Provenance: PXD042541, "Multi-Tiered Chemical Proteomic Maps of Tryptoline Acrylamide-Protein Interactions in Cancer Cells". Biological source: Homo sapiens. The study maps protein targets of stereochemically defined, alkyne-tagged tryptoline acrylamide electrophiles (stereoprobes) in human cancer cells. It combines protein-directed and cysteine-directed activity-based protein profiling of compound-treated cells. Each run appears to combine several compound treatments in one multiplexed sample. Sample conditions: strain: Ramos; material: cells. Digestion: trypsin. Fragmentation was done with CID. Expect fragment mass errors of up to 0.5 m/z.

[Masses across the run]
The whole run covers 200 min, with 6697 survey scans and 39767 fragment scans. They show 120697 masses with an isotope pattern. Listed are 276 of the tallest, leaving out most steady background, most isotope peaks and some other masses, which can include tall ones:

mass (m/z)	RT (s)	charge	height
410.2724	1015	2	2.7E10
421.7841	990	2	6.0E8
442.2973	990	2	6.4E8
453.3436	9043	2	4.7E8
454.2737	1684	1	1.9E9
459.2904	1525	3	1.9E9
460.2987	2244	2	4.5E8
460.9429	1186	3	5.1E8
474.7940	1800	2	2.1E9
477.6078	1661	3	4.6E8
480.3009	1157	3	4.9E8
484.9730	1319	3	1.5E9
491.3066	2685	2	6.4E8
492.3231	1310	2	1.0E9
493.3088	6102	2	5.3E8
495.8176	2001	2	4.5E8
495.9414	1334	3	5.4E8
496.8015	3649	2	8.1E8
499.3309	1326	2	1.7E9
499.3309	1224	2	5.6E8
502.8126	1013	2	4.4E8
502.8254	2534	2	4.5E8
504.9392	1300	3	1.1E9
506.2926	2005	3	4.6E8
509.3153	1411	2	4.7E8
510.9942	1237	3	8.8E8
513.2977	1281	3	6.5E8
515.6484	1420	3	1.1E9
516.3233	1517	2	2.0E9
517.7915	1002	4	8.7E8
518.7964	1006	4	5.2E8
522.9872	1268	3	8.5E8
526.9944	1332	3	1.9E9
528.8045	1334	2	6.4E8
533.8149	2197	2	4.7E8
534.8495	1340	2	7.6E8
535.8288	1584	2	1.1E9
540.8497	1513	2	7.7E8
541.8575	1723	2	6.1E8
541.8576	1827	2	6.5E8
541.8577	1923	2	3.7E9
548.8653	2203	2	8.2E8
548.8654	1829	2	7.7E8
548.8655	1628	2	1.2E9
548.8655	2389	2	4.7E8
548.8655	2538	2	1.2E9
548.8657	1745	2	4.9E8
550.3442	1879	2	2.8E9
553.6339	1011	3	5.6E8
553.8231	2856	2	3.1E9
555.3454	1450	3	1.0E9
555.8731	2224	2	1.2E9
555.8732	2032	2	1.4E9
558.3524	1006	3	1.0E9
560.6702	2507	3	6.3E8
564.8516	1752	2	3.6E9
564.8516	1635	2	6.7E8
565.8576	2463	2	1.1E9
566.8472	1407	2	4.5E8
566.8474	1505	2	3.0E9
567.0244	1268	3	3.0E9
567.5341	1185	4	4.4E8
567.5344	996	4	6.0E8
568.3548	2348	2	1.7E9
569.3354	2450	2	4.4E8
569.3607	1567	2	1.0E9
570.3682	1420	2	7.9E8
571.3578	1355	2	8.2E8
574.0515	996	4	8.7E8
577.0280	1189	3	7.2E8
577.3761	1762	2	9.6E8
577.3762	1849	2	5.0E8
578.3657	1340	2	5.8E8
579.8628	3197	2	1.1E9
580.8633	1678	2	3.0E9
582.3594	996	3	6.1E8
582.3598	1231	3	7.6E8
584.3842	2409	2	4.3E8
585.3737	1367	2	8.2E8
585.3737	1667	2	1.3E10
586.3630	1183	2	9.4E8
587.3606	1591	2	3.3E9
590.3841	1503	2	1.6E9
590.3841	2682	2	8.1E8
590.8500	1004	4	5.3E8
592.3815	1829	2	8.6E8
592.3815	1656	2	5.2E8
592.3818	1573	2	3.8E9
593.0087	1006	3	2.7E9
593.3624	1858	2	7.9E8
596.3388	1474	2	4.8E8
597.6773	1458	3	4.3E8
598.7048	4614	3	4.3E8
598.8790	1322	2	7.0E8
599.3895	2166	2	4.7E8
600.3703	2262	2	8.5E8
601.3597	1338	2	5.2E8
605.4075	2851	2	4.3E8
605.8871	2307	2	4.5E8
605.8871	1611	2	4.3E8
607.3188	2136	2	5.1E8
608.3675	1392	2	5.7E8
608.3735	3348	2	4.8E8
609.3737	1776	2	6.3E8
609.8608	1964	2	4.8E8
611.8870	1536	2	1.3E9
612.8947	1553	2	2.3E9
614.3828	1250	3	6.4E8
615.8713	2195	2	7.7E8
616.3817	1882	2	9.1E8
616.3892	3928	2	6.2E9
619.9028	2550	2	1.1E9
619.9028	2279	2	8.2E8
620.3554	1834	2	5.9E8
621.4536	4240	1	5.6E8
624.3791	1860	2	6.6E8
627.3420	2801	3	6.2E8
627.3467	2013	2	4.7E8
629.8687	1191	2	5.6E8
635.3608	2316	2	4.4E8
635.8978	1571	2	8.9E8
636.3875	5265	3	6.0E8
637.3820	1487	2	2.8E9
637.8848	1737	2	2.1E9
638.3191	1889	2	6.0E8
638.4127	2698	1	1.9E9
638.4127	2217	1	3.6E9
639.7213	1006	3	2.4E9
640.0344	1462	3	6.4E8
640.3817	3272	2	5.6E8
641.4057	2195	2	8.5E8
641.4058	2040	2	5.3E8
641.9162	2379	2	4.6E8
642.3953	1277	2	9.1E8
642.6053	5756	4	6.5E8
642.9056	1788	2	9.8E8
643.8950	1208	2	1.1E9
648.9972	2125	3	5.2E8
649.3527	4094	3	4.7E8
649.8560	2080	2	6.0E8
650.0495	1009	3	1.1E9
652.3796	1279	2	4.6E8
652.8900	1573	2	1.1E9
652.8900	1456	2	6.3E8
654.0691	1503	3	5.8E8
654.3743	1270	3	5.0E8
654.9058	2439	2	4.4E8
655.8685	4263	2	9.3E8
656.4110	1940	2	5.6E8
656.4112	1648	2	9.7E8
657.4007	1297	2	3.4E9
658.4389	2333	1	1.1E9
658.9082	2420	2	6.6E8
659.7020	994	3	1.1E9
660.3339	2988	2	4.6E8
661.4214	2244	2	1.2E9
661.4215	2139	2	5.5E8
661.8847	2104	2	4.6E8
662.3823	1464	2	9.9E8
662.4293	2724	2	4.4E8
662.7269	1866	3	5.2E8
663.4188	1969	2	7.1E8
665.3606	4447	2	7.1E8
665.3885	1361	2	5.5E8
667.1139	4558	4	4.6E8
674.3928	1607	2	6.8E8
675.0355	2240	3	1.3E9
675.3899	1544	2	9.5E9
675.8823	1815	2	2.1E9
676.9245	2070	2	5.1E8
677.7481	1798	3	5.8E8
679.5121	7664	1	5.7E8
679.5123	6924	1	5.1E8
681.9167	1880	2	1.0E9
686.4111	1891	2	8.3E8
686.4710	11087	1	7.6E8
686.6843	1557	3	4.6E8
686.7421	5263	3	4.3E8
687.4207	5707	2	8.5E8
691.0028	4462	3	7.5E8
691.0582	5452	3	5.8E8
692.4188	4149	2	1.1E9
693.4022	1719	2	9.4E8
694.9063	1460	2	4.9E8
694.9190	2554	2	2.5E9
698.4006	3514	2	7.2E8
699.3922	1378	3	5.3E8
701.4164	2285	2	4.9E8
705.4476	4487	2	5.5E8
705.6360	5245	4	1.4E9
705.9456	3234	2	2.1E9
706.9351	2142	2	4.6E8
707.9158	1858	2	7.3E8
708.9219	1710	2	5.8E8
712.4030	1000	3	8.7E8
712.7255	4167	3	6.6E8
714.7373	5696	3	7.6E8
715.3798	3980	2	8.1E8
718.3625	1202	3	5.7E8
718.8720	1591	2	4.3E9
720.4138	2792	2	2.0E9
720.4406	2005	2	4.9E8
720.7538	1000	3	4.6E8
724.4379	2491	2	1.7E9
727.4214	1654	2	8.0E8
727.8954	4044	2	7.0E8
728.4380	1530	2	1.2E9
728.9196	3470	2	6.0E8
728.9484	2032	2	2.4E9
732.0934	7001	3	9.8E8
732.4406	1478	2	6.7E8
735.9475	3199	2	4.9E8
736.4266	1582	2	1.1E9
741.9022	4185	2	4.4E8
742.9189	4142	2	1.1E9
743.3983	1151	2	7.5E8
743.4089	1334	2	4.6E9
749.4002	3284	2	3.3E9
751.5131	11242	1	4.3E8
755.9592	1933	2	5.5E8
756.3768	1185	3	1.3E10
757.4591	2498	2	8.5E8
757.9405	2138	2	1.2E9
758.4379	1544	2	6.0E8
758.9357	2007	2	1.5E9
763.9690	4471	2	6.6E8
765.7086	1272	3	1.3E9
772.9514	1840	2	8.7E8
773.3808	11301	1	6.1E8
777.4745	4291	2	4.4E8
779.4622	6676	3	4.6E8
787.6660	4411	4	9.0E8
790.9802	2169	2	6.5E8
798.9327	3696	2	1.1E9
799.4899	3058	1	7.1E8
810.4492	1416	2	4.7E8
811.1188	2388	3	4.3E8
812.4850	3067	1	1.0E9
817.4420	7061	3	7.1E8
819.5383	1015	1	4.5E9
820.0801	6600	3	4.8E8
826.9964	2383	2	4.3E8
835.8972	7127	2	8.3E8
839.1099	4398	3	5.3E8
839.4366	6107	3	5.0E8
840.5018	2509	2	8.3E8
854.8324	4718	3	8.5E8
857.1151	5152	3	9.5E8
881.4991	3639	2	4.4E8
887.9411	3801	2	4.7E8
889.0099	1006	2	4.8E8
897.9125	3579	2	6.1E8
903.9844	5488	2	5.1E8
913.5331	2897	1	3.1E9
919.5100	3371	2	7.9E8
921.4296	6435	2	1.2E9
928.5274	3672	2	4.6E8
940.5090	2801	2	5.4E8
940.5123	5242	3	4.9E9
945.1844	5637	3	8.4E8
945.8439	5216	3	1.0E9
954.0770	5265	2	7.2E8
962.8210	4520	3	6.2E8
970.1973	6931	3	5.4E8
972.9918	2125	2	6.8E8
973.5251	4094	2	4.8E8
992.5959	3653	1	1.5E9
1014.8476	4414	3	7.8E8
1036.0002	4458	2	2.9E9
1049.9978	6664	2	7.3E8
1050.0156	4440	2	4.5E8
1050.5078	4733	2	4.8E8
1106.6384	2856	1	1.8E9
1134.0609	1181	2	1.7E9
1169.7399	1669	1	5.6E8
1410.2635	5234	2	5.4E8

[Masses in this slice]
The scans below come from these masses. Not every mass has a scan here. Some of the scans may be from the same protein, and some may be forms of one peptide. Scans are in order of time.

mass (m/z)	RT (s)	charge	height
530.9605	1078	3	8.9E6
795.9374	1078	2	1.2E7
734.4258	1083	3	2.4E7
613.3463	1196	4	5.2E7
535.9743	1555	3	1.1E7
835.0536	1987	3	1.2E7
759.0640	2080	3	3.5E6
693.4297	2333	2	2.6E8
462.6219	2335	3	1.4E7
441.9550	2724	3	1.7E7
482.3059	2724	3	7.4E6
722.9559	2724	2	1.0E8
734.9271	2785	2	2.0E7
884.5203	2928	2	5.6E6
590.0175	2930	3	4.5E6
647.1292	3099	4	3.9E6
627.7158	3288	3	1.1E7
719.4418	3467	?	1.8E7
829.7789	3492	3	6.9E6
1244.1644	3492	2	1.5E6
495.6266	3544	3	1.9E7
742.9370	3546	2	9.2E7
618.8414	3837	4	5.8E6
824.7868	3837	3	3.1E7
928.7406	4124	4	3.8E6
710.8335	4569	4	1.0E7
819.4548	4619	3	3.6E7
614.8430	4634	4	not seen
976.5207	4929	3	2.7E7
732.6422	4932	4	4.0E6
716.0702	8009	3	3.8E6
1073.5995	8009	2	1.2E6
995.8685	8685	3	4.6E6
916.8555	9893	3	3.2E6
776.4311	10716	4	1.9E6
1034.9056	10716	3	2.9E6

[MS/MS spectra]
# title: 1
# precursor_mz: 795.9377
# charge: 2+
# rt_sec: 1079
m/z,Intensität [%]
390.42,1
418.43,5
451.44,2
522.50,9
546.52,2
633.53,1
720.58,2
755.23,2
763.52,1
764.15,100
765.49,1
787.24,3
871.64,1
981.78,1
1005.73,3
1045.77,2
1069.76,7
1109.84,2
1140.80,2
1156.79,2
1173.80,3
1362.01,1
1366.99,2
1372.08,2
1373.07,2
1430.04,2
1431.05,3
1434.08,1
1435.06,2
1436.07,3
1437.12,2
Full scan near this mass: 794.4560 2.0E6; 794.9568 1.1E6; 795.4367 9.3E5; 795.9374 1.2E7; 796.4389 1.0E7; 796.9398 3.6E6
Labelled peaks:
451.44 → y1
522.50 → y2
1173.80 → y8
418.43 → b1
546.52 → b2
633.53 → b3
720.58 → b4
1069.76 → b7
1140.80 → b8
390.42 → a1
787.24 → p-H2O²⁺
Top candidate: [+304.2071]-IQSSSM[+15.9949]DAK[+304.2071]
How sure: very high
Also possible: nothing close
Source protein: Engulfment and cell motility protein 1 (ELMO1, Q92556)

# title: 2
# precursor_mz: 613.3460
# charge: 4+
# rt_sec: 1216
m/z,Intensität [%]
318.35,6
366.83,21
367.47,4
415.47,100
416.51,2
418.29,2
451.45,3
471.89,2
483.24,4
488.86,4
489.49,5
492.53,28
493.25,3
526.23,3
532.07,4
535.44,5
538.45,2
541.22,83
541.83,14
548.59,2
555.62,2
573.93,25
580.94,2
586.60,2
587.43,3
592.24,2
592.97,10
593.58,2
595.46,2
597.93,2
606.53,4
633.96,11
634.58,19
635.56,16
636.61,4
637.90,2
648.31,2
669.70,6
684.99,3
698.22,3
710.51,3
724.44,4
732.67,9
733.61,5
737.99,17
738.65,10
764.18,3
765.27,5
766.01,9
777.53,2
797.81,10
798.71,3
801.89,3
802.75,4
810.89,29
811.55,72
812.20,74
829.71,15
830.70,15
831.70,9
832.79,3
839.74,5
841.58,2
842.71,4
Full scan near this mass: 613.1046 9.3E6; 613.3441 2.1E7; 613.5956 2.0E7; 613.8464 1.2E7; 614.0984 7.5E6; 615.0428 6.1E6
Labelled peaks:
451.45 → y1
538.45 → y2
732.67 → y4
829.71 → y5
415.47 → y5²⁺
592.97 → y8²⁺
633.96 → b6²⁺
737.99 → b8²⁺
492.53 → b8³⁺
811.55 → b9²⁺
573.93 → b10³⁺
733.61 → y4+i
Top candidate: [+304.2071]-GNQDK[+304.2071]DAHFPPPSK[+304.2071]
How sure: very high
Also possible: nothing close
Source protein: OCIA domain-containing protein 2 (OCIAD2, Q56VL3)

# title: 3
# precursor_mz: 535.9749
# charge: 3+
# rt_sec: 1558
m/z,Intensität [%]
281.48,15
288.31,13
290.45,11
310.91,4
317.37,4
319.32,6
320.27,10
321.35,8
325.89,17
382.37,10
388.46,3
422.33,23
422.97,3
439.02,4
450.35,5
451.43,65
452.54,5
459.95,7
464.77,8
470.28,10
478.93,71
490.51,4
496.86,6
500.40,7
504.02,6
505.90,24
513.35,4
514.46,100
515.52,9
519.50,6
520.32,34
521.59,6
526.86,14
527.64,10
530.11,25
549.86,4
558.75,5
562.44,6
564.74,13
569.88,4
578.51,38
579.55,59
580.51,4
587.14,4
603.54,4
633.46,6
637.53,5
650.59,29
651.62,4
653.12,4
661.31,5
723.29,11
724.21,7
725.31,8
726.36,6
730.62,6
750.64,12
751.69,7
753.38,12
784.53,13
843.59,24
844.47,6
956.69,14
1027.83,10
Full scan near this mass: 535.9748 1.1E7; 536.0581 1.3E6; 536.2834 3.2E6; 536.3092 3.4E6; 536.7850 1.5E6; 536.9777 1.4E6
Labelled peaks:
451.43 → y1
579.55 → y2
290.45 → y2²⁺
650.59 → y3
325.89 → y3²⁺
382.37 → y4²⁺
439.02 → y5²⁺
730.62 → b6
843.59 → b7
422.33 → b7²⁺
956.69 → b8
478.93 → b8²⁺
1027.83 → b9
514.46 → b9²⁺
578.51 → b10²⁺
530.11 → p-H2O³⁺
452.54 → y1+i
580.51 → y2+i
651.62 → y3+i
844.47 → b7+i
Top candidate: RQEMANILAQK[+304.2071]
How sure: very high
Also possible: nothing close
Source protein: Engulfment and cell motility protein 1 (ELMO1, Q92556)

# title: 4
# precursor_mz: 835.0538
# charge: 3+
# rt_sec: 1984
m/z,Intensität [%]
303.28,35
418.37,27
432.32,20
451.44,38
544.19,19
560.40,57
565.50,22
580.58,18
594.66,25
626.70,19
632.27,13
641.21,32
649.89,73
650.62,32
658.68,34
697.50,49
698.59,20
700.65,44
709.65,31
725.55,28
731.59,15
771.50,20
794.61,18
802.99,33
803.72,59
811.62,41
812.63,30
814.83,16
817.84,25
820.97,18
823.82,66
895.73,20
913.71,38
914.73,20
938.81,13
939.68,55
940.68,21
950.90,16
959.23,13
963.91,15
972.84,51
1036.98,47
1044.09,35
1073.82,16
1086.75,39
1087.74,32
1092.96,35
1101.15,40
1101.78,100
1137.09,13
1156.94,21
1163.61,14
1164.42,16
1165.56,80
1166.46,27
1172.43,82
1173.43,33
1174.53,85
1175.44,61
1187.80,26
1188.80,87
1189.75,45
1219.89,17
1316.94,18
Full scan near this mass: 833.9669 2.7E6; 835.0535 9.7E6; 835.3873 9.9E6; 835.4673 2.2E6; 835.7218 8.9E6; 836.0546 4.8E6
Labelled peaks:
303.28 → y2
432.32 → y3
560.40 → y4
697.50 → y5
811.62 → y6
939.68 → y7
1086.75 → y8
544.19 → y8²⁺
1187.80 → y9
594.66 → y9²⁺
658.68 → y10²⁺
418.37 → b1
565.50 → b2
725.55 → b3
913.71 → b5
1073.82 → b6
1188.80 → b7
1316.94 → b8
709.65 → b9²⁺
972.84 → b13²⁺
1101.15 → b15²⁺
700.65 → b9-H2O²⁺
794.61 → b4-H2O or y6-NH3
698.59 → y5+i
914.73 → b5+i
940.68 → y7+i
1087.74 → y8+i
1189.75 → b7+i
Top candidate: [+304.2071]-LFC[+57.0215]STC[+57.0215]DQTFQNHQEQR
How sure: very high
Also possible: nothing close
Source protein: tRNA endonuclease ANKZF1 (ANKZF1, Q9H8Y5)

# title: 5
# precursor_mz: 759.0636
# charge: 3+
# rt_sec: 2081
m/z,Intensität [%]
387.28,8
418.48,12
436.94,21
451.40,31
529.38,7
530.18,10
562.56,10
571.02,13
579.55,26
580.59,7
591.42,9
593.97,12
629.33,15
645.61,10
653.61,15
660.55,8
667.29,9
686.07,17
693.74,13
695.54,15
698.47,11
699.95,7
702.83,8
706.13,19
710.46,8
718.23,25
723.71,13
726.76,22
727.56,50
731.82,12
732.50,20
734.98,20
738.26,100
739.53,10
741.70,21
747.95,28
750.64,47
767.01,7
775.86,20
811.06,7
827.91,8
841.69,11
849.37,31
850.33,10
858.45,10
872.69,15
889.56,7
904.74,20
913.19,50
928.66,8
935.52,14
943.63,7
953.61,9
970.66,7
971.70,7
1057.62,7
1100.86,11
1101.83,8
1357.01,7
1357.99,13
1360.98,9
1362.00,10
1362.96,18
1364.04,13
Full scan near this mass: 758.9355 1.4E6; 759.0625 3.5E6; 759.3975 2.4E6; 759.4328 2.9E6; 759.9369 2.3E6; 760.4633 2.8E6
Labelled peaks:
451.40 → y1
579.55 → y2
726.76 → y3
841.69 → y4
970.66 → y5
667.29 → y8²⁺
702.83 → y9²⁺
935.52 → y13²⁺
387.28 → b4²⁺
872.69 → b5
436.94 → b5²⁺
943.63 → b6
1057.62 → b7
529.38 → b7²⁺
653.61 → b9²⁺
718.23 → b10²⁺
775.86 → b11²⁺
849.37 → b12²⁺
913.19 → b13²⁺
562.56 → y2-NH3
953.61 → y5-NH3
571.02 → b8-H2O²⁺
580.59 → y2+i
Top candidate: [+304.2071]-THMVVANTM[+15.9949]EDFQK[+304.2071]
How sure: very high
Also possible: nothing close
Source protein: Bifunctional glutamate/proline--tRNA ligase (EPRS1, P07814)

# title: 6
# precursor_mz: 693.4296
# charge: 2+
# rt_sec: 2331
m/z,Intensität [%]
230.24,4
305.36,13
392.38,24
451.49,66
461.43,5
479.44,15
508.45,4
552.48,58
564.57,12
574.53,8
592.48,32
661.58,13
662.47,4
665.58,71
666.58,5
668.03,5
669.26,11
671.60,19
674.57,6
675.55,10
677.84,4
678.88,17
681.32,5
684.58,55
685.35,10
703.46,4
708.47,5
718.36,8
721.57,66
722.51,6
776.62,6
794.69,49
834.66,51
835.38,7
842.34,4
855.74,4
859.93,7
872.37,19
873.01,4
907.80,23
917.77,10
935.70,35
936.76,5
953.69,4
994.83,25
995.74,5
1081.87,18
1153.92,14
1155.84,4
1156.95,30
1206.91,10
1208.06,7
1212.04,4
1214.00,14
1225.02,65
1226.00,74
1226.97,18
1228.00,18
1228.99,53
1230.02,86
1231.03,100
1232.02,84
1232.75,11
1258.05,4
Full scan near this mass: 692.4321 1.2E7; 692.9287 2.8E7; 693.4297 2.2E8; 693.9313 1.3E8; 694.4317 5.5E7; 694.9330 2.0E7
Labelled peaks:
451.49 → y1
552.48 → y2
665.58 → y3
794.69 → y4
907.80 → y5
994.83 → y6
392.38 → b1
479.44 → b2
592.48 → b3
721.57 → b4
834.66 → b5
935.70 → b6
776.62 → y4-H2O
461.43 → b2-H2O
574.53 → b3-H2O
703.46 → b4-H2O
917.77 → b6-H2O
564.57 → a3
684.58 → p-H2O²⁺
666.58 → y3+i
722.51 → b4+i
936.76 → b6+i
995.74 → y6+i
Top candidate: [+304.2071]-SSIELTK[+304.2071]
How sure: very high
Also possible: nothing close
Source protein: Engulfment and cell motility protein 1 (ELMO1, Q92556)

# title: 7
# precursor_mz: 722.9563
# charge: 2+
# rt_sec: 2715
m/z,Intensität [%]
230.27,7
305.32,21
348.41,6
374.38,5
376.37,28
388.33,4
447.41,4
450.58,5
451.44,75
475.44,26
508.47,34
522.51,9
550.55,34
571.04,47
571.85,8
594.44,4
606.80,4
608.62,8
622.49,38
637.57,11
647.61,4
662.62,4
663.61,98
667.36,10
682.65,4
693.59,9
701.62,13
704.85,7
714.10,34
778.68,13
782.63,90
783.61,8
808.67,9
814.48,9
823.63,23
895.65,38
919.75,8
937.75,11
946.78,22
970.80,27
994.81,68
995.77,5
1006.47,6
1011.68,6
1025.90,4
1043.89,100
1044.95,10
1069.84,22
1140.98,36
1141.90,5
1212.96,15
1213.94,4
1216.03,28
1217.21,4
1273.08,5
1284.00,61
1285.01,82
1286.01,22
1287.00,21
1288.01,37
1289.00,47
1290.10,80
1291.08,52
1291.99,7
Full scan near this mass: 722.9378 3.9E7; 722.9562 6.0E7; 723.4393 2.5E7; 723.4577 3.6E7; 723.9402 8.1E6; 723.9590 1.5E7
Labelled peaks:
451.44 → y1
550.55 → y2
663.61 → y3
778.68 → y4
946.78 → y6
1043.89 → y7
522.51 → y7²⁺
782.63 → b5
895.65 → b6
994.81 → b7
1025.90 → y7-H2O
374.38 → a1
714.10 → p-H2O²⁺
783.61 → b5+i
995.77 → b7+i
1044.95 → y7+i
Top candidate: [+304.2071]-PPPADIVK[+304.2071]
How sure: very high
Also possible: nothing close
Source protein: Engulfment and cell motility protein 1 (ELMO1, Q92556)

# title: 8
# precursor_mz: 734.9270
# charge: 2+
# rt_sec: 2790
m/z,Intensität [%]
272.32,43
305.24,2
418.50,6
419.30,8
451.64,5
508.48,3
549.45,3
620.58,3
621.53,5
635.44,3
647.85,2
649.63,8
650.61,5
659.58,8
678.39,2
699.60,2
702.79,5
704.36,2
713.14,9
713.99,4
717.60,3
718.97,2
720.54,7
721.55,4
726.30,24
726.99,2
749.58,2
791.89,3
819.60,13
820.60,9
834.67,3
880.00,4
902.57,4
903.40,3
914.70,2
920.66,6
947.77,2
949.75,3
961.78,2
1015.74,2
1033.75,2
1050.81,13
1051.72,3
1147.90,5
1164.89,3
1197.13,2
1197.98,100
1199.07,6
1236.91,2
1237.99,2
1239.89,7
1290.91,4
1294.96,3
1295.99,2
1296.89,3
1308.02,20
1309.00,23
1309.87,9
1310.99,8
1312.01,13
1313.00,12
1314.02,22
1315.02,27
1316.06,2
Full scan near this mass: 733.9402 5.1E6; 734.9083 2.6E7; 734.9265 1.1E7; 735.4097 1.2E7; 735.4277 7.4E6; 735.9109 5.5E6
Labelled peaks:
272.32 → y2
418.50 → b1
659.58 → b3
914.70 → b6
1197.98 → b9
1294.96 → b10
1033.75 → y10-H2O
726.30 → p-H2O²⁺
1199.07 → b9+i
1295.99 → b10+i
Top candidate: [+304.2071]-LQLAPSPADPR
How sure: low
Also possible: nothing close
Source protein: tRNA endonuclease ANKZF1 (ANKZF1, Q9H8Y5), if the peptide is right

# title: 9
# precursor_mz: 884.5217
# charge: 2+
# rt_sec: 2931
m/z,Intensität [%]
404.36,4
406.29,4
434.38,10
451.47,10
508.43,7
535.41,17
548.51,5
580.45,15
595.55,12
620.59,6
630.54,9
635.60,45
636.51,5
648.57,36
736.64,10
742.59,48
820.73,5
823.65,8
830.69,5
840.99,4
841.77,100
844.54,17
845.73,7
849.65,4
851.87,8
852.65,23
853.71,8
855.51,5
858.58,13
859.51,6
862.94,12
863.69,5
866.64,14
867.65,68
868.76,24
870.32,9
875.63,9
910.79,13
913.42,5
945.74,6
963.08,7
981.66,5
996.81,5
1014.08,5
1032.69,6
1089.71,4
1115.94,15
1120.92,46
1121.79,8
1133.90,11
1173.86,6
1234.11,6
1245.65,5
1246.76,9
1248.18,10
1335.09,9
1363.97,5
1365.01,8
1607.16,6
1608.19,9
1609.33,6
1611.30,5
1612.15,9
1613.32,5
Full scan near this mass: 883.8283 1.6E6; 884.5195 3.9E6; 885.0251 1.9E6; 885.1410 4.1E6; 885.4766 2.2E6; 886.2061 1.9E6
Labelled peaks:
451.47 → y1
635.60 → y3
736.64 → y4
823.65 → y5
910.79 → y6
1120.92 → y8
1234.11 → y9
1335.09 → y10
434.38 → b1
535.41 → b2
648.57 → b3
858.58 → b5
945.74 → b6
1032.69 → b7
1133.90 → b8
630.54 → b3-H2O
1115.94 → b8-H2O
406.29 → a1
620.59 → a3
830.69 → a5
875.63 → p-H2O²⁺
636.51 → y3+i
859.51 → b5+i
1121.79 → y8+i
Top candidate: [+304.2071]-ETLPISSTPSK[+304.2071]
How sure: very high
Also possible: nothing close
Source protein: Forkhead box protein M1 (FOXM1, Q08050)

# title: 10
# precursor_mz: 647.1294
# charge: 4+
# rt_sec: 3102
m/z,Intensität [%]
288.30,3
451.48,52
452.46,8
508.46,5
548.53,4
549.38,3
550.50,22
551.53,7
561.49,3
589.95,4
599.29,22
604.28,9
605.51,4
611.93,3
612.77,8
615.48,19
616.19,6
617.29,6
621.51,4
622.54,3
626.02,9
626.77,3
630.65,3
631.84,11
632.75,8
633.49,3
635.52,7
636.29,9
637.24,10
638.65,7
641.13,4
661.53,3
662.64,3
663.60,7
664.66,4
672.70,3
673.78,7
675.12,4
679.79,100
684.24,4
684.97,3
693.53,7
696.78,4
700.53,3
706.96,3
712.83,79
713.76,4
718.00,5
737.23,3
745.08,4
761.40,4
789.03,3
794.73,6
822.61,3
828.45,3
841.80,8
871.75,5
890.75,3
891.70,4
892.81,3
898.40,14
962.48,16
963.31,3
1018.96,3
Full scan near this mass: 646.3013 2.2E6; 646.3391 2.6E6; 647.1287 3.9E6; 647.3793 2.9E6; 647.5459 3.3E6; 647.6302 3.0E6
Labelled peaks:
451.48 → y1
550.50 → y2
663.60 → y3
548.53 → b2
661.53 → b3
898.40 → b13²⁺
962.48 → b14²⁺
679.79 → b15³⁺
712.83 → b16³⁺
604.28 → y13-H2O³⁺
633.49 → a3
599.29 → b13³⁺ or b8-H2O²⁺
452.46 → y1+i
664.66 → y3+i
Top candidate: DK[+304.2071]LPQSQLSHQDLQLVK[+304.2071]
How sure: very high
Also possible: nothing close
Source protein: Ribosomal protein S6 kinase alpha-1 (RPS6KA1, Q15418)

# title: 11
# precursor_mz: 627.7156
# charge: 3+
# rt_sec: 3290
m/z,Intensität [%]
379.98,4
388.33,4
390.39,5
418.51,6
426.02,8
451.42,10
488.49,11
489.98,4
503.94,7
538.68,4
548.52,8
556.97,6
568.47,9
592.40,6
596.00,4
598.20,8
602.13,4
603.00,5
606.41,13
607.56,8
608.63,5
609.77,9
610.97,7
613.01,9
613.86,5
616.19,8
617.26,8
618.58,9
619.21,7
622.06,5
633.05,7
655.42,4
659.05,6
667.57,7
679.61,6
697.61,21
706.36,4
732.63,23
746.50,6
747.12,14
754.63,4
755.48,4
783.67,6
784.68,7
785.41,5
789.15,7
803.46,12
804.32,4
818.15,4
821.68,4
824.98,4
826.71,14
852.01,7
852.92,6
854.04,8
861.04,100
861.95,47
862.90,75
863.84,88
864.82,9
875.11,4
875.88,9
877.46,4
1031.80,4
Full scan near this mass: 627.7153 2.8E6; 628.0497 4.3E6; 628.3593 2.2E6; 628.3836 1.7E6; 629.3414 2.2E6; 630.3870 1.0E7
Labelled peaks:
488.49 → y4
746.50 → y6
1031.80 → y9
732.63 → y10²⁺
418.51 → b1
568.47 → b5²⁺
633.05 → b6²⁺
697.61 → b7²⁺
747.12 → b8²⁺
803.46 → b9²⁺
854.04 → b10²⁺
390.39 → a1
Top candidate: [+304.2071]-IK[+304.2071]GVEEEVLTR
How sure: very high
Also possible: nothing close
Source protein: Coiled-coil domain-containing protein 138 (CCDC138, Q96M89)

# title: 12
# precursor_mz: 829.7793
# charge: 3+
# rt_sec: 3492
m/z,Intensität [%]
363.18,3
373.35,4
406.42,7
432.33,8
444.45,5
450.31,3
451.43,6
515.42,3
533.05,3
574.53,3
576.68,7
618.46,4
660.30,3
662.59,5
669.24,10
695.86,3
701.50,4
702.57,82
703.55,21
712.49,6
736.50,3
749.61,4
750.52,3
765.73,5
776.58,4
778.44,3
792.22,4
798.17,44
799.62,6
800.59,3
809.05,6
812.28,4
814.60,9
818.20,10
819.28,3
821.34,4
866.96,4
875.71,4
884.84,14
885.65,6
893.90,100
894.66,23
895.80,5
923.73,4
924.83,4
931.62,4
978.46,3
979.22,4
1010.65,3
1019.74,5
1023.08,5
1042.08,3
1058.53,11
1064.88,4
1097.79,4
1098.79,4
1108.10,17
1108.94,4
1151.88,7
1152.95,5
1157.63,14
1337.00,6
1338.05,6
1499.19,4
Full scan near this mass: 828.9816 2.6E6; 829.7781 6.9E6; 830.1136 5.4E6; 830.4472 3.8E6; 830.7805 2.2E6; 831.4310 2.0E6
Labelled peaks:
373.35 → y3
444.45 → y4
515.42 → y5
662.59 → y6
749.61 → y7
923.73 → y9
1010.65 → y10
1097.79 → y11
669.24 → y14²⁺
712.49 → y15²⁺
893.90 → y19²⁺
406.42 → b1
574.53 → b3
702.57 → b4
799.62 → b5
1064.88 → b8
1151.88 → b9
1058.53 → b20²⁺
884.84 → y19-H2O²⁺
703.55 → b4+i
800.59 → b5+i
1152.95 → b9+i
Top candidate: [+304.2071]-TPAQPPPASPAASSSSSFAAVVR
How sure: very high
Also possible: nothing close
Source protein: BEN domain-containing protein 4 (BEND4, Q6ZU67)

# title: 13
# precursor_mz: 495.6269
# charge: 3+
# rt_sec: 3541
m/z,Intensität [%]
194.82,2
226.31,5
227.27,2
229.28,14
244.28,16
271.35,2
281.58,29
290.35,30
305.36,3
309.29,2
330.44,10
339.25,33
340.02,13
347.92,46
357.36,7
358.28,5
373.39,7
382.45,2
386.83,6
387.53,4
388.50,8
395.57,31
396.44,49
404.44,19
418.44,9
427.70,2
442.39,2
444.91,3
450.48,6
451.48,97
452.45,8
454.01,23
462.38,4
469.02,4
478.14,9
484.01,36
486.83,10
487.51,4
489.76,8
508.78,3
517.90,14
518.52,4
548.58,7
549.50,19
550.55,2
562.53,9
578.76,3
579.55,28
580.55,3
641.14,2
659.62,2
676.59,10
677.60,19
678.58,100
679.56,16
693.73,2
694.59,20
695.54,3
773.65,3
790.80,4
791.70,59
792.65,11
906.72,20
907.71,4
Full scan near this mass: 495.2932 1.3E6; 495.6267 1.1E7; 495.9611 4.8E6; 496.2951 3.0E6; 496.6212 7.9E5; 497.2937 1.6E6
Labelled peaks:
451.48 → y1
226.31 → y1²⁺
579.55 → y2
290.35 → y2²⁺
694.59 → y3
347.92 → y3²⁺
404.44 → y4²⁺
469.02 → y5²⁺
418.44 → b1
549.50 → b2
678.58 → b3
791.70 → b4
396.44 → b4²⁺
906.72 → b5
454.01 → b5²⁺
517.90 → b6²⁺
562.53 → y2-NH3
676.59 → y3-H2O
677.60 → y3-NH3
395.57 → y4-H2O²⁺
773.65 → b4-H2O
387.53 → b4-H2O²⁺
444.91 → b5-H2O²⁺
452.45 → y1+i
550.55 → b2+i
580.55 → y2+i
679.56 → b3+i
695.54 → y3+i
792.65 → b4+i
907.71 → b5+i
Top candidate: [+304.2071]-LMEIDQK[+304.2071]
How sure: very high
Also possible: nothing close
Source protein: Engulfment and cell motility protein 1 (ELMO1, Q92556)

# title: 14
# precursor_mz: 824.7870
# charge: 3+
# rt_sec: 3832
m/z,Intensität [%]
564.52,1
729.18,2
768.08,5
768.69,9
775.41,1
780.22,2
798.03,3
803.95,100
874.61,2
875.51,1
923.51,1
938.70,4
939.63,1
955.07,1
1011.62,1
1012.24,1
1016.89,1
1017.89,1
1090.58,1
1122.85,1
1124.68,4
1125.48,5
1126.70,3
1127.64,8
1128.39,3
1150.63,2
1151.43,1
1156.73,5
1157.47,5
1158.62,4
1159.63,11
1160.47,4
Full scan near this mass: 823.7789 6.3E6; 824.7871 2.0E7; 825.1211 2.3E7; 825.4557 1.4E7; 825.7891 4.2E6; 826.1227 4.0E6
Labelled peaks:
768.08 → y10²⁺
729.18 → b9²⁺
Top candidate: [+304.2071]-M[+15.9949]NQEDFQSRPILELK[+304.2071]
How sure: high
Also possible: nothing close
Source protein: Engulfment and cell motility protein 1 (ELMO1, Q92556)

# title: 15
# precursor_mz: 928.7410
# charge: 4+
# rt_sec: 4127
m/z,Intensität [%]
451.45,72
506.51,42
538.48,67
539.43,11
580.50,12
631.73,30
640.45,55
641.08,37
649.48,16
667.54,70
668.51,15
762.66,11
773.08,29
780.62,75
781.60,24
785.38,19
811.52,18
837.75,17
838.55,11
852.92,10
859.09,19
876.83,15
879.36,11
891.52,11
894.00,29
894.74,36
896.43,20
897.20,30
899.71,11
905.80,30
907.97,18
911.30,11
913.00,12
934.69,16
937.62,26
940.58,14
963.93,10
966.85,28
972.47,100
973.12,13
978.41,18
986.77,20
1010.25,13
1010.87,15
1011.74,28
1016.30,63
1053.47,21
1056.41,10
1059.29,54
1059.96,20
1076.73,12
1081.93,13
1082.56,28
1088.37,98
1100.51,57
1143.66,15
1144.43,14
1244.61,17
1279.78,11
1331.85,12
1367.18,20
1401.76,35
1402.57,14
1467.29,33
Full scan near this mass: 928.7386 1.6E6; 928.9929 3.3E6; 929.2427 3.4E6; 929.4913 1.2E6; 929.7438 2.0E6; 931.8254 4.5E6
Labelled peaks:
451.45 → y1
538.48 → y2
667.54 → y3
780.62 → y4
963.93 → y16²⁺
1011.74 → b6
506.51 → b6²⁺
1279.78 → b9
640.45 → b9²⁺
773.08 → b12²⁺
837.75 → b13²⁺
894.00 → b14²⁺
986.77 → b16²⁺
1100.51 → b18²⁺
1143.66 → b19²⁺
649.48 → y3-H2O
539.43 → y2+i
668.51 → y3+i
781.60 → y4+i
Top candidate: TGQEYK[+304.2071]PGNPPAEIGQNISSNSSASILESK[+304.2071]
How sure: very high
Also possible: nothing close
Source protein: Bifunctional glutamate/proline--tRNA ligase (EPRS1, P07814)

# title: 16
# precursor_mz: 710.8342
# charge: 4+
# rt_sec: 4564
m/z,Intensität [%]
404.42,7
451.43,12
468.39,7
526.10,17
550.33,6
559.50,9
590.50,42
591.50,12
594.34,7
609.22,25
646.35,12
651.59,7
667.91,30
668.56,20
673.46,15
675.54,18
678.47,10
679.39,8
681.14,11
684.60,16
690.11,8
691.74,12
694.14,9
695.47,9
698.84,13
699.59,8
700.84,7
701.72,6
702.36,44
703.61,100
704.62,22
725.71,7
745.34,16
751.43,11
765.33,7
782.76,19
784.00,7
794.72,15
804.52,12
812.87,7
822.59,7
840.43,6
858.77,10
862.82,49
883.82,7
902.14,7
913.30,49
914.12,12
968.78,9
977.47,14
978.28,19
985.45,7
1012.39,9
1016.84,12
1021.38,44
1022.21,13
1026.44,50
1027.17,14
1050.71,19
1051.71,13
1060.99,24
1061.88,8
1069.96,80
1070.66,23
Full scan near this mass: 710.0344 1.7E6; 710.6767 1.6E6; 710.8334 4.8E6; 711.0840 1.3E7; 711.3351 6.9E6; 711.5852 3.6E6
Labelled peaks:
675.54 → y5
822.59 → y6
1050.71 → y8
526.10 → y8²⁺
594.34 → y9²⁺
667.91 → y10²⁺
725.71 → y11²⁺
862.82 → y13²⁺
913.30 → y14²⁺
977.47 → y15²⁺
1021.38 → y16²⁺
751.43 → y18³⁺
404.42 → b1
590.50 → b3
703.61 → b4
1016.84 → b7
804.52 → y6-H2O
782.76 → y12²⁺ or b5-H2O
591.50 → b3+i
704.62 → b4+i
1051.71 → y8+i
Top candidate: [+304.2071]-VGELPSETC[+57.0215]NDFHPMFFTHDR
How sure: very high
Also possible: nothing close
Source protein: Engulfment and cell motility protein 1 (ELMO1, Q92556)

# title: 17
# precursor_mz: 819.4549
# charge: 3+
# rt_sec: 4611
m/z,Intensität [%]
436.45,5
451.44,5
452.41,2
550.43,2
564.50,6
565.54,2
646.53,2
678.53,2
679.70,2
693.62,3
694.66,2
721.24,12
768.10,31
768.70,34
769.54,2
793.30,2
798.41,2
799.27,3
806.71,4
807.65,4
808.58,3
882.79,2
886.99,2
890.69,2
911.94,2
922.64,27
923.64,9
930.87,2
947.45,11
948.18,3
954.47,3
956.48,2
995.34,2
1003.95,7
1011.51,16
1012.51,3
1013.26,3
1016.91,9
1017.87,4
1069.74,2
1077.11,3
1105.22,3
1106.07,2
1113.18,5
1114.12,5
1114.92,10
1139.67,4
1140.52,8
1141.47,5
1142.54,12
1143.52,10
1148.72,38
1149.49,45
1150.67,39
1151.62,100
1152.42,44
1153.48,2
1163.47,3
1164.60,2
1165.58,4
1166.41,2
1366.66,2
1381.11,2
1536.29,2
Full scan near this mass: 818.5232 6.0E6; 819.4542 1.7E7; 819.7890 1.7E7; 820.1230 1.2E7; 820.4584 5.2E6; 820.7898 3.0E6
Labelled peaks:
451.44 → y1
564.50 → y2
693.62 → y3
806.71 → y4
1016.91 → y6
768.10 → y10²⁺
954.47 → y13²⁺
1011.51 → y14²⁺
436.45 → b1
550.43 → b2
678.53 → b3
807.65 → b4
922.64 → b5
721.24 → b9²⁺
882.79 → b12²⁺
947.45 → b13²⁺
1003.95 → b14²⁺
452.41 → y1+i
565.54 → y2+i
923.64 → b5+i
1017.87 → y6+i
Top candidate: [+304.2071]-MNQEDFQSRPILELK[+304.2071]
How sure: very high
Also possible: nothing close
Source protein: Engulfment and cell motility protein 1 (ELMO1, Q92556)

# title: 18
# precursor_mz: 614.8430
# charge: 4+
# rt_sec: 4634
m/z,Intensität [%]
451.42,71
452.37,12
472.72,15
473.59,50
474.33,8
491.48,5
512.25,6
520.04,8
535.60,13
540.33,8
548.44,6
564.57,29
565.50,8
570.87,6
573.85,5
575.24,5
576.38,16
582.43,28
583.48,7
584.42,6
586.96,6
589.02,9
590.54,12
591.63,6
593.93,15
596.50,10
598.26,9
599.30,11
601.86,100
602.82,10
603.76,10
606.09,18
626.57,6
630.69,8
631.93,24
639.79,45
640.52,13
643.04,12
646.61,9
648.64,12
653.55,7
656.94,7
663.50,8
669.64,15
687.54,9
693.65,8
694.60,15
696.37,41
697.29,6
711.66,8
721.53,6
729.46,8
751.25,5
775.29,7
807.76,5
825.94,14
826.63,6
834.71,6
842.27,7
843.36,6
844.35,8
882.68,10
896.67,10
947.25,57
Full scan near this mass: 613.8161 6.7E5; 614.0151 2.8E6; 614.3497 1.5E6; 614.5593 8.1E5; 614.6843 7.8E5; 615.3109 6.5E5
Same neutral mass as scan 17, at another charge and at about the same time. The peaks in common include scan 17's b12²⁺, b13²⁺, y1 and y2.
Labelled peaks:
451.42 → y1
564.57 → y2
586.96 → y7²⁺
694.60 → y9²⁺
593.93 → y12³⁺
599.30 → b7²⁺
643.04 → b8²⁺
882.68 → b12²⁺
947.25 → b13²⁺
825.94 → b11²⁺ or y11²⁺
452.37 → y1+i
565.50 → y2+i
Top candidate: [+304.2071]-MNQEDFQSRPILELK[+304.2071]
How sure: very high
Also possible: nothing close
Source protein: Engulfment and cell motility protein 1 (ELMO1, Q92556)

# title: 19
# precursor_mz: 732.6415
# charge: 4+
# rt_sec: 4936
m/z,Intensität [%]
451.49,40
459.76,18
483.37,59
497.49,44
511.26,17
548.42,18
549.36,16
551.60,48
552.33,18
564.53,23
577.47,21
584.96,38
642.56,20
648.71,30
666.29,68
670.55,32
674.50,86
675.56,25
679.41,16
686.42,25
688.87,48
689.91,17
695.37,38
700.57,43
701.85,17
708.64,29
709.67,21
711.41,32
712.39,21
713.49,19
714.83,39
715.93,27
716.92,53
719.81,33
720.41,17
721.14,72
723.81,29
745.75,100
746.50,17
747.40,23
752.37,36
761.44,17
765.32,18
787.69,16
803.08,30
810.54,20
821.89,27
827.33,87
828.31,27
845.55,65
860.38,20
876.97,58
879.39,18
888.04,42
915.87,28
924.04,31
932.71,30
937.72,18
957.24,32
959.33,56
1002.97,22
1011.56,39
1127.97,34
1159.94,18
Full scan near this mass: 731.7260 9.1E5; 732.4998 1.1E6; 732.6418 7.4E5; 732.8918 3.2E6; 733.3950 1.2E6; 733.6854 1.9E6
Labelled peaks:
577.47 → y4
674.50 → y5
845.55 → y7
719.81 → y12²⁺
483.37 → b3²⁺
745.75 → b8²⁺
876.97 → b10²⁺
1127.97 → b15²⁺
937.72 → a3
675.56 → y5+i
Top candidate: [+304.2071]-DLK[+304.2071]PSNILYVDESGNPEC[+57.0215]LR
How sure: high
Also possible: nothing close
Source protein: Ribosomal protein S6 kinase alpha-1 (RPS6KA1, Q15418)

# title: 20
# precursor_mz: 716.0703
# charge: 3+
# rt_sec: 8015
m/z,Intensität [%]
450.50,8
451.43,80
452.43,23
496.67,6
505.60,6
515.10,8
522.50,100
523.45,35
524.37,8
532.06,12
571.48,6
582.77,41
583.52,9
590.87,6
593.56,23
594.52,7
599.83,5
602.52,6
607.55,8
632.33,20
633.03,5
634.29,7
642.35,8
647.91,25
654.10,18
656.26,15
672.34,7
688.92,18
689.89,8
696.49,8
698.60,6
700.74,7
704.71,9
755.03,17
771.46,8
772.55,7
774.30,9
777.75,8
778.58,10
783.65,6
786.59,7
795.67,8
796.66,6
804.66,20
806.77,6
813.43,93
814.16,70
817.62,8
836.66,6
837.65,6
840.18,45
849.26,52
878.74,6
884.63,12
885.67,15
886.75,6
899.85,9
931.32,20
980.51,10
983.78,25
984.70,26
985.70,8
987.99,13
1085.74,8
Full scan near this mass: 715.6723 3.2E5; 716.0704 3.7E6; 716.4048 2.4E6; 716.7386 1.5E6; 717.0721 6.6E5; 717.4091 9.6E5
Labelled peaks:
451.43 → y1
522.50 → y2
593.56 → y3
836.66 → y5
532.06 → y7²⁺
582.77 → y8²⁺
632.33 → y9²⁺
931.32 → y15²⁺
672.34 → b7
771.46 → b8
884.63 → b9
983.78 → b10
656.26 → b13²⁺
777.75 → b15²⁺
452.43 → y1+i
523.45 → y2+i
594.52 → y3+i
Top candidate: TSPPDSSVIVTLLDQAAK[+304.2071]
How sure: very high
Also possible: nothing close
Source protein: NAD-dependent protein deacetylase sirtuin-1 (SIRT1, Q96EB6)

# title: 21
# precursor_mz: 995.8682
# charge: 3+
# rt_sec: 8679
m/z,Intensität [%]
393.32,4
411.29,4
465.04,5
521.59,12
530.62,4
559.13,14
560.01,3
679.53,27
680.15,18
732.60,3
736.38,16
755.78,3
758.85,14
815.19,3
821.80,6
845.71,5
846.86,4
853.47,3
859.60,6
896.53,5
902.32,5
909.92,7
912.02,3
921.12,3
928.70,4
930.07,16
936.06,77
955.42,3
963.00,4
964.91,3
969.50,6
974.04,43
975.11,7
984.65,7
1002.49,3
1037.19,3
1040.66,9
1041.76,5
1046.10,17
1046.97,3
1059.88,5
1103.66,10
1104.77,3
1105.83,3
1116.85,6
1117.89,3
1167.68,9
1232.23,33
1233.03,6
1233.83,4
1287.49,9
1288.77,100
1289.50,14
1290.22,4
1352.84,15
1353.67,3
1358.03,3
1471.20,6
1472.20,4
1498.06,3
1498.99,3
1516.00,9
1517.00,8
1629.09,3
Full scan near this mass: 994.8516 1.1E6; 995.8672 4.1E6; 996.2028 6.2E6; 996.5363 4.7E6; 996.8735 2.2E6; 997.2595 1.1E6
Labelled peaks:
411.29 → y3
896.53 → y7
1040.66 → y9
1516.00 → y13
758.85 → y13²⁺
815.19 → y14²⁺
732.60 → b4
1116.85 → b8
559.13 → b8²⁺
679.53 → b10²⁺
974.04 → b15²⁺
1041.76 → y9+i
1117.89 → b8+i
1517.00 → y13+i
Top candidate: [+304.2071]-VAQEITIGQLIPHLQGSDQEIQTY
How sure: very high
Also possible: nothing close
Source protein: Engulfment and cell motility protein 1 (ELMO1, Q92556)

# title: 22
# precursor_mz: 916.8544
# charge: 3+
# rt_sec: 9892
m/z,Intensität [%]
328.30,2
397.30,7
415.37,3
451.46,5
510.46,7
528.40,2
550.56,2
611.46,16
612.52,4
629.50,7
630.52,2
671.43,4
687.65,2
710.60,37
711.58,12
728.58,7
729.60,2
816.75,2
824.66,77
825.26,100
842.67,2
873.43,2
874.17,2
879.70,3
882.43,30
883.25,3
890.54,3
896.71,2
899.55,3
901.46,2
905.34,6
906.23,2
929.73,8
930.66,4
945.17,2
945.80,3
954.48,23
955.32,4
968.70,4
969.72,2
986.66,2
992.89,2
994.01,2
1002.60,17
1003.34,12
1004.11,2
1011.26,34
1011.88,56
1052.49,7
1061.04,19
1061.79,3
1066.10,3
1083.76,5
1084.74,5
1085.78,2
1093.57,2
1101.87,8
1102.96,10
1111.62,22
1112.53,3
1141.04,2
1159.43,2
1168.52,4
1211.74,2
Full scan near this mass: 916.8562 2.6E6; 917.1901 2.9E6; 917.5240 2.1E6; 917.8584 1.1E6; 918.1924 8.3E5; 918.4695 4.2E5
Labelled peaks:
451.46 → y1
550.56 → y2
687.65 → y3
824.66 → y13²⁺
954.48 → y16²⁺
1011.26 → y17²⁺
1061.04 → y18²⁺
1111.62 → y19²⁺
328.30 → b3
415.37 → b4
528.40 → b5
629.50 → b6
728.58 → b7
842.67 → b8
929.73 → b9
1102.96 → y19-NH3²⁺
397.30 → b4-H2O
510.46 → b5-H2O
611.46 → b6-H2O
710.60 → b7-H2O
1083.76 → b11-H2O
882.43 → y14²⁺ or b18²⁺
612.52 → b6-H2O+i
630.52 → b6+i
711.58 → b7-H2O+i
729.60 → b7+i
930.66 → b9+i
Top candidate: [+42.0106]-ATLSLTVNSGDPPLGALLAVEHVK[+304.2071]
How sure: very high
Also possible: nothing close
Source protein: Bifunctional glutamate/proline--tRNA ligase (EPRS1, P07814)

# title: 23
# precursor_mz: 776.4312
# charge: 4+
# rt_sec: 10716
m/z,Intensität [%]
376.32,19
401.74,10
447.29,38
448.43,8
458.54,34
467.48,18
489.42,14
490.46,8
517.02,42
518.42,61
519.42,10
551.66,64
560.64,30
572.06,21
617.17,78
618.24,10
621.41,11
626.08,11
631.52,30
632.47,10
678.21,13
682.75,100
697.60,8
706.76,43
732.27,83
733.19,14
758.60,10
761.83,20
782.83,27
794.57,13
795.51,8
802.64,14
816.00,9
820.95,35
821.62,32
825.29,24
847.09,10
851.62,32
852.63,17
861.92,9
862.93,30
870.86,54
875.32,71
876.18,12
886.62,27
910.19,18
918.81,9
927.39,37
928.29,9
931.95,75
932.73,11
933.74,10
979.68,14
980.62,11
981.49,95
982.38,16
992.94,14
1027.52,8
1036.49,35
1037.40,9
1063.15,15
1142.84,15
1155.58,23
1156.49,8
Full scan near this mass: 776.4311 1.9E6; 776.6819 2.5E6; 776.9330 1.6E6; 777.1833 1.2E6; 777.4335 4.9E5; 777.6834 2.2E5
Labelled peaks:
376.32 → y3
447.29 → y4
518.42 → y5
631.52 → y6
794.57 → y7
851.62 → y8
979.68 → y9
572.06 → y10²⁺
621.41 → y11²⁺
678.21 → y12²⁺
706.76 → y13²⁺
820.95 → y15²⁺
870.86 → y16²⁺
927.39 → y17²⁺
992.94 → y18²⁺
1036.49 → y19²⁺
489.42 → b2
875.32 → b14²⁺
931.95 → b15²⁺
981.49 → b16²⁺
1155.58 → b19²⁺
697.60 → y13-H2O²⁺
802.64 → b5-H2O
448.43 → y4+i
519.42 → y5+i
632.47 → y6+i
795.51 → y7+i
852.63 → y8+i
980.62 → y9+i
Top candidate: [+304.2071]-ALPFSLVSMLVTQGLVYQGYLAANSR
How sure: very high
Also possible: nothing close
Source protein: OCIA domain-containing protein 2 (OCIAD2, Q56VL3)

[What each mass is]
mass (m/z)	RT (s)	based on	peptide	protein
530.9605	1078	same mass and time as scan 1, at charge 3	[+304.2071]-IQSSSM[+15.9949]DAK[+304.2071]	ELMO1
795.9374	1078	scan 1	[+304.2071]-IQSSSM[+15.9949]DAK[+304.2071]	ELMO1
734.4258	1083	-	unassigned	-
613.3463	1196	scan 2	[+304.2071]-GNQDK[+304.2071]DAHFPPPSK[+304.2071]	OCIAD2
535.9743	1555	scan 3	RQEMANILAQK[+304.2071]	ELMO1
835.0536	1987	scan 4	[+304.2071]-LFC[+57.0215]STC[+57.0215]DQTFQNHQEQR	ANKZF1
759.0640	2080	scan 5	[+304.2071]-THMVVANTM[+15.9949]EDFQK[+304.2071]	EPRS1
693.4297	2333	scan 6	[+304.2071]-SSIELTK[+304.2071]	ELMO1
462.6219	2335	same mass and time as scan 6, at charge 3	[+304.2071]-SSIELTK[+304.2071]	ELMO1
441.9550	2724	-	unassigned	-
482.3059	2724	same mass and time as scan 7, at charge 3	[+304.2071]-PPPADIVK[+304.2071]	ELMO1
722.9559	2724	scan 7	[+304.2071]-PPPADIVK[+304.2071]	ELMO1
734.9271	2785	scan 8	[+304.2071]-LQLAPSPADPR (only a guess)	ANKZF1, if the peptide is right
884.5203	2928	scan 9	[+304.2071]-ETLPISSTPSK[+304.2071]	FOXM1
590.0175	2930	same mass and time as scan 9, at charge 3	[+304.2071]-ETLPISSTPSK[+304.2071]	FOXM1
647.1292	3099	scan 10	DK[+304.2071]LPQSQLSHQDLQLVK[+304.2071]	RPS6KA1
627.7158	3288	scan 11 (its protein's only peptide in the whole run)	[+304.2071]-IK[+304.2071]GVEEEVLTR	CCDC138 (rests on one peptide)
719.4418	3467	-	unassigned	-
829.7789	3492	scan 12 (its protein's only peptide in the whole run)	[+304.2071]-TPAQPPPASPAASSSSSFAAVVR	BEND4 (rests on one peptide)
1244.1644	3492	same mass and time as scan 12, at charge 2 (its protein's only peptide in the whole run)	[+304.2071]-TPAQPPPASPAASSSSSFAAVVR	BEND4 (rests on one peptide)
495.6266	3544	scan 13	[+304.2071]-LMEIDQK[+304.2071]	ELMO1
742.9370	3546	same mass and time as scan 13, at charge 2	[+304.2071]-LMEIDQK[+304.2071]	ELMO1
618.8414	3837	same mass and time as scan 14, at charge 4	[+304.2071]-M[+15.9949]NQEDFQSRPILELK[+304.2071]	ELMO1
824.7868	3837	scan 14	[+304.2071]-M[+15.9949]NQEDFQSRPILELK[+304.2071]	ELMO1
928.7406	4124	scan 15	TGQEYK[+304.2071]PGNPPAEIGQNISSNSSASILESK[+304.2071]	EPRS1
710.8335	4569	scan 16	[+304.2071]-VGELPSETC[+57.0215]NDFHPMFFTHDR	ELMO1
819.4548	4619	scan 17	[+304.2071]-MNQEDFQSRPILELK[+304.2071]	ELMO1
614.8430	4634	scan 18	[+304.2071]-MNQEDFQSRPILELK[+304.2071]	ELMO1
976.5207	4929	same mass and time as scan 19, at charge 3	[+304.2071]-DLK[+304.2071]PSNILYVDESGNPEC[+57.0215]LR	RPS6KA1
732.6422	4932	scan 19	[+304.2071]-DLK[+304.2071]PSNILYVDESGNPEC[+57.0215]LR	RPS6KA1
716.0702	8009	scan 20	TSPPDSSVIVTLLDQAAK[+304.2071]	SIRT1
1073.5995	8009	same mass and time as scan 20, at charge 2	TSPPDSSVIVTLLDQAAK[+304.2071]	SIRT1
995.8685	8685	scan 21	[+304.2071]-VAQEITIGQLIPHLQGSDQEIQTY	ELMO1
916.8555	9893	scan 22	[+42.0106]-ATLSLTVNSGDPPLGALLAVEHVK[+304.2071]	EPRS1
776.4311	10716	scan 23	[+304.2071]-ALPFSLVSMLVTQGLVYQGYLAANSR	OCIAD2
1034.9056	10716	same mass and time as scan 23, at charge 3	[+304.2071]-ALPFSLVSMLVTQGLVYQGYLAANSR	OCIAD2

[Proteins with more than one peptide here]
- Scans 1, 3, 6, 7, 13, 14, 16, 17, 18 and 21: 8 peptides of Engulfment and cell motility protein 1 (ELMO1, Q92556). These scans cover residues 2-9, 21-27, 92-100, 219-242, 259-269, 416-422, 430-450 and 523-537 of its 727 residues.
- Scans 2 and 23: 2 peptides of OCIA domain-containing protein 2 (OCIAD2, Q56VL3). These scans cover residues 8-21 and 55-80 of its 154 residues.
- Scans 5, 15 and 22: 3 peptides of Bifunctional glutamate/proline--tRNA ligase (EPRS1, P07814). These scans cover residues 2-25, 795-824 and 1422-1435 of its 1512 residues.
- Scans 10 and 19: 2 peptides of Ribosomal protein S6 kinase alpha-1 (RPS6KA1, Q15418). These scans cover residues 535-554 and 679-695 of its 735 residues.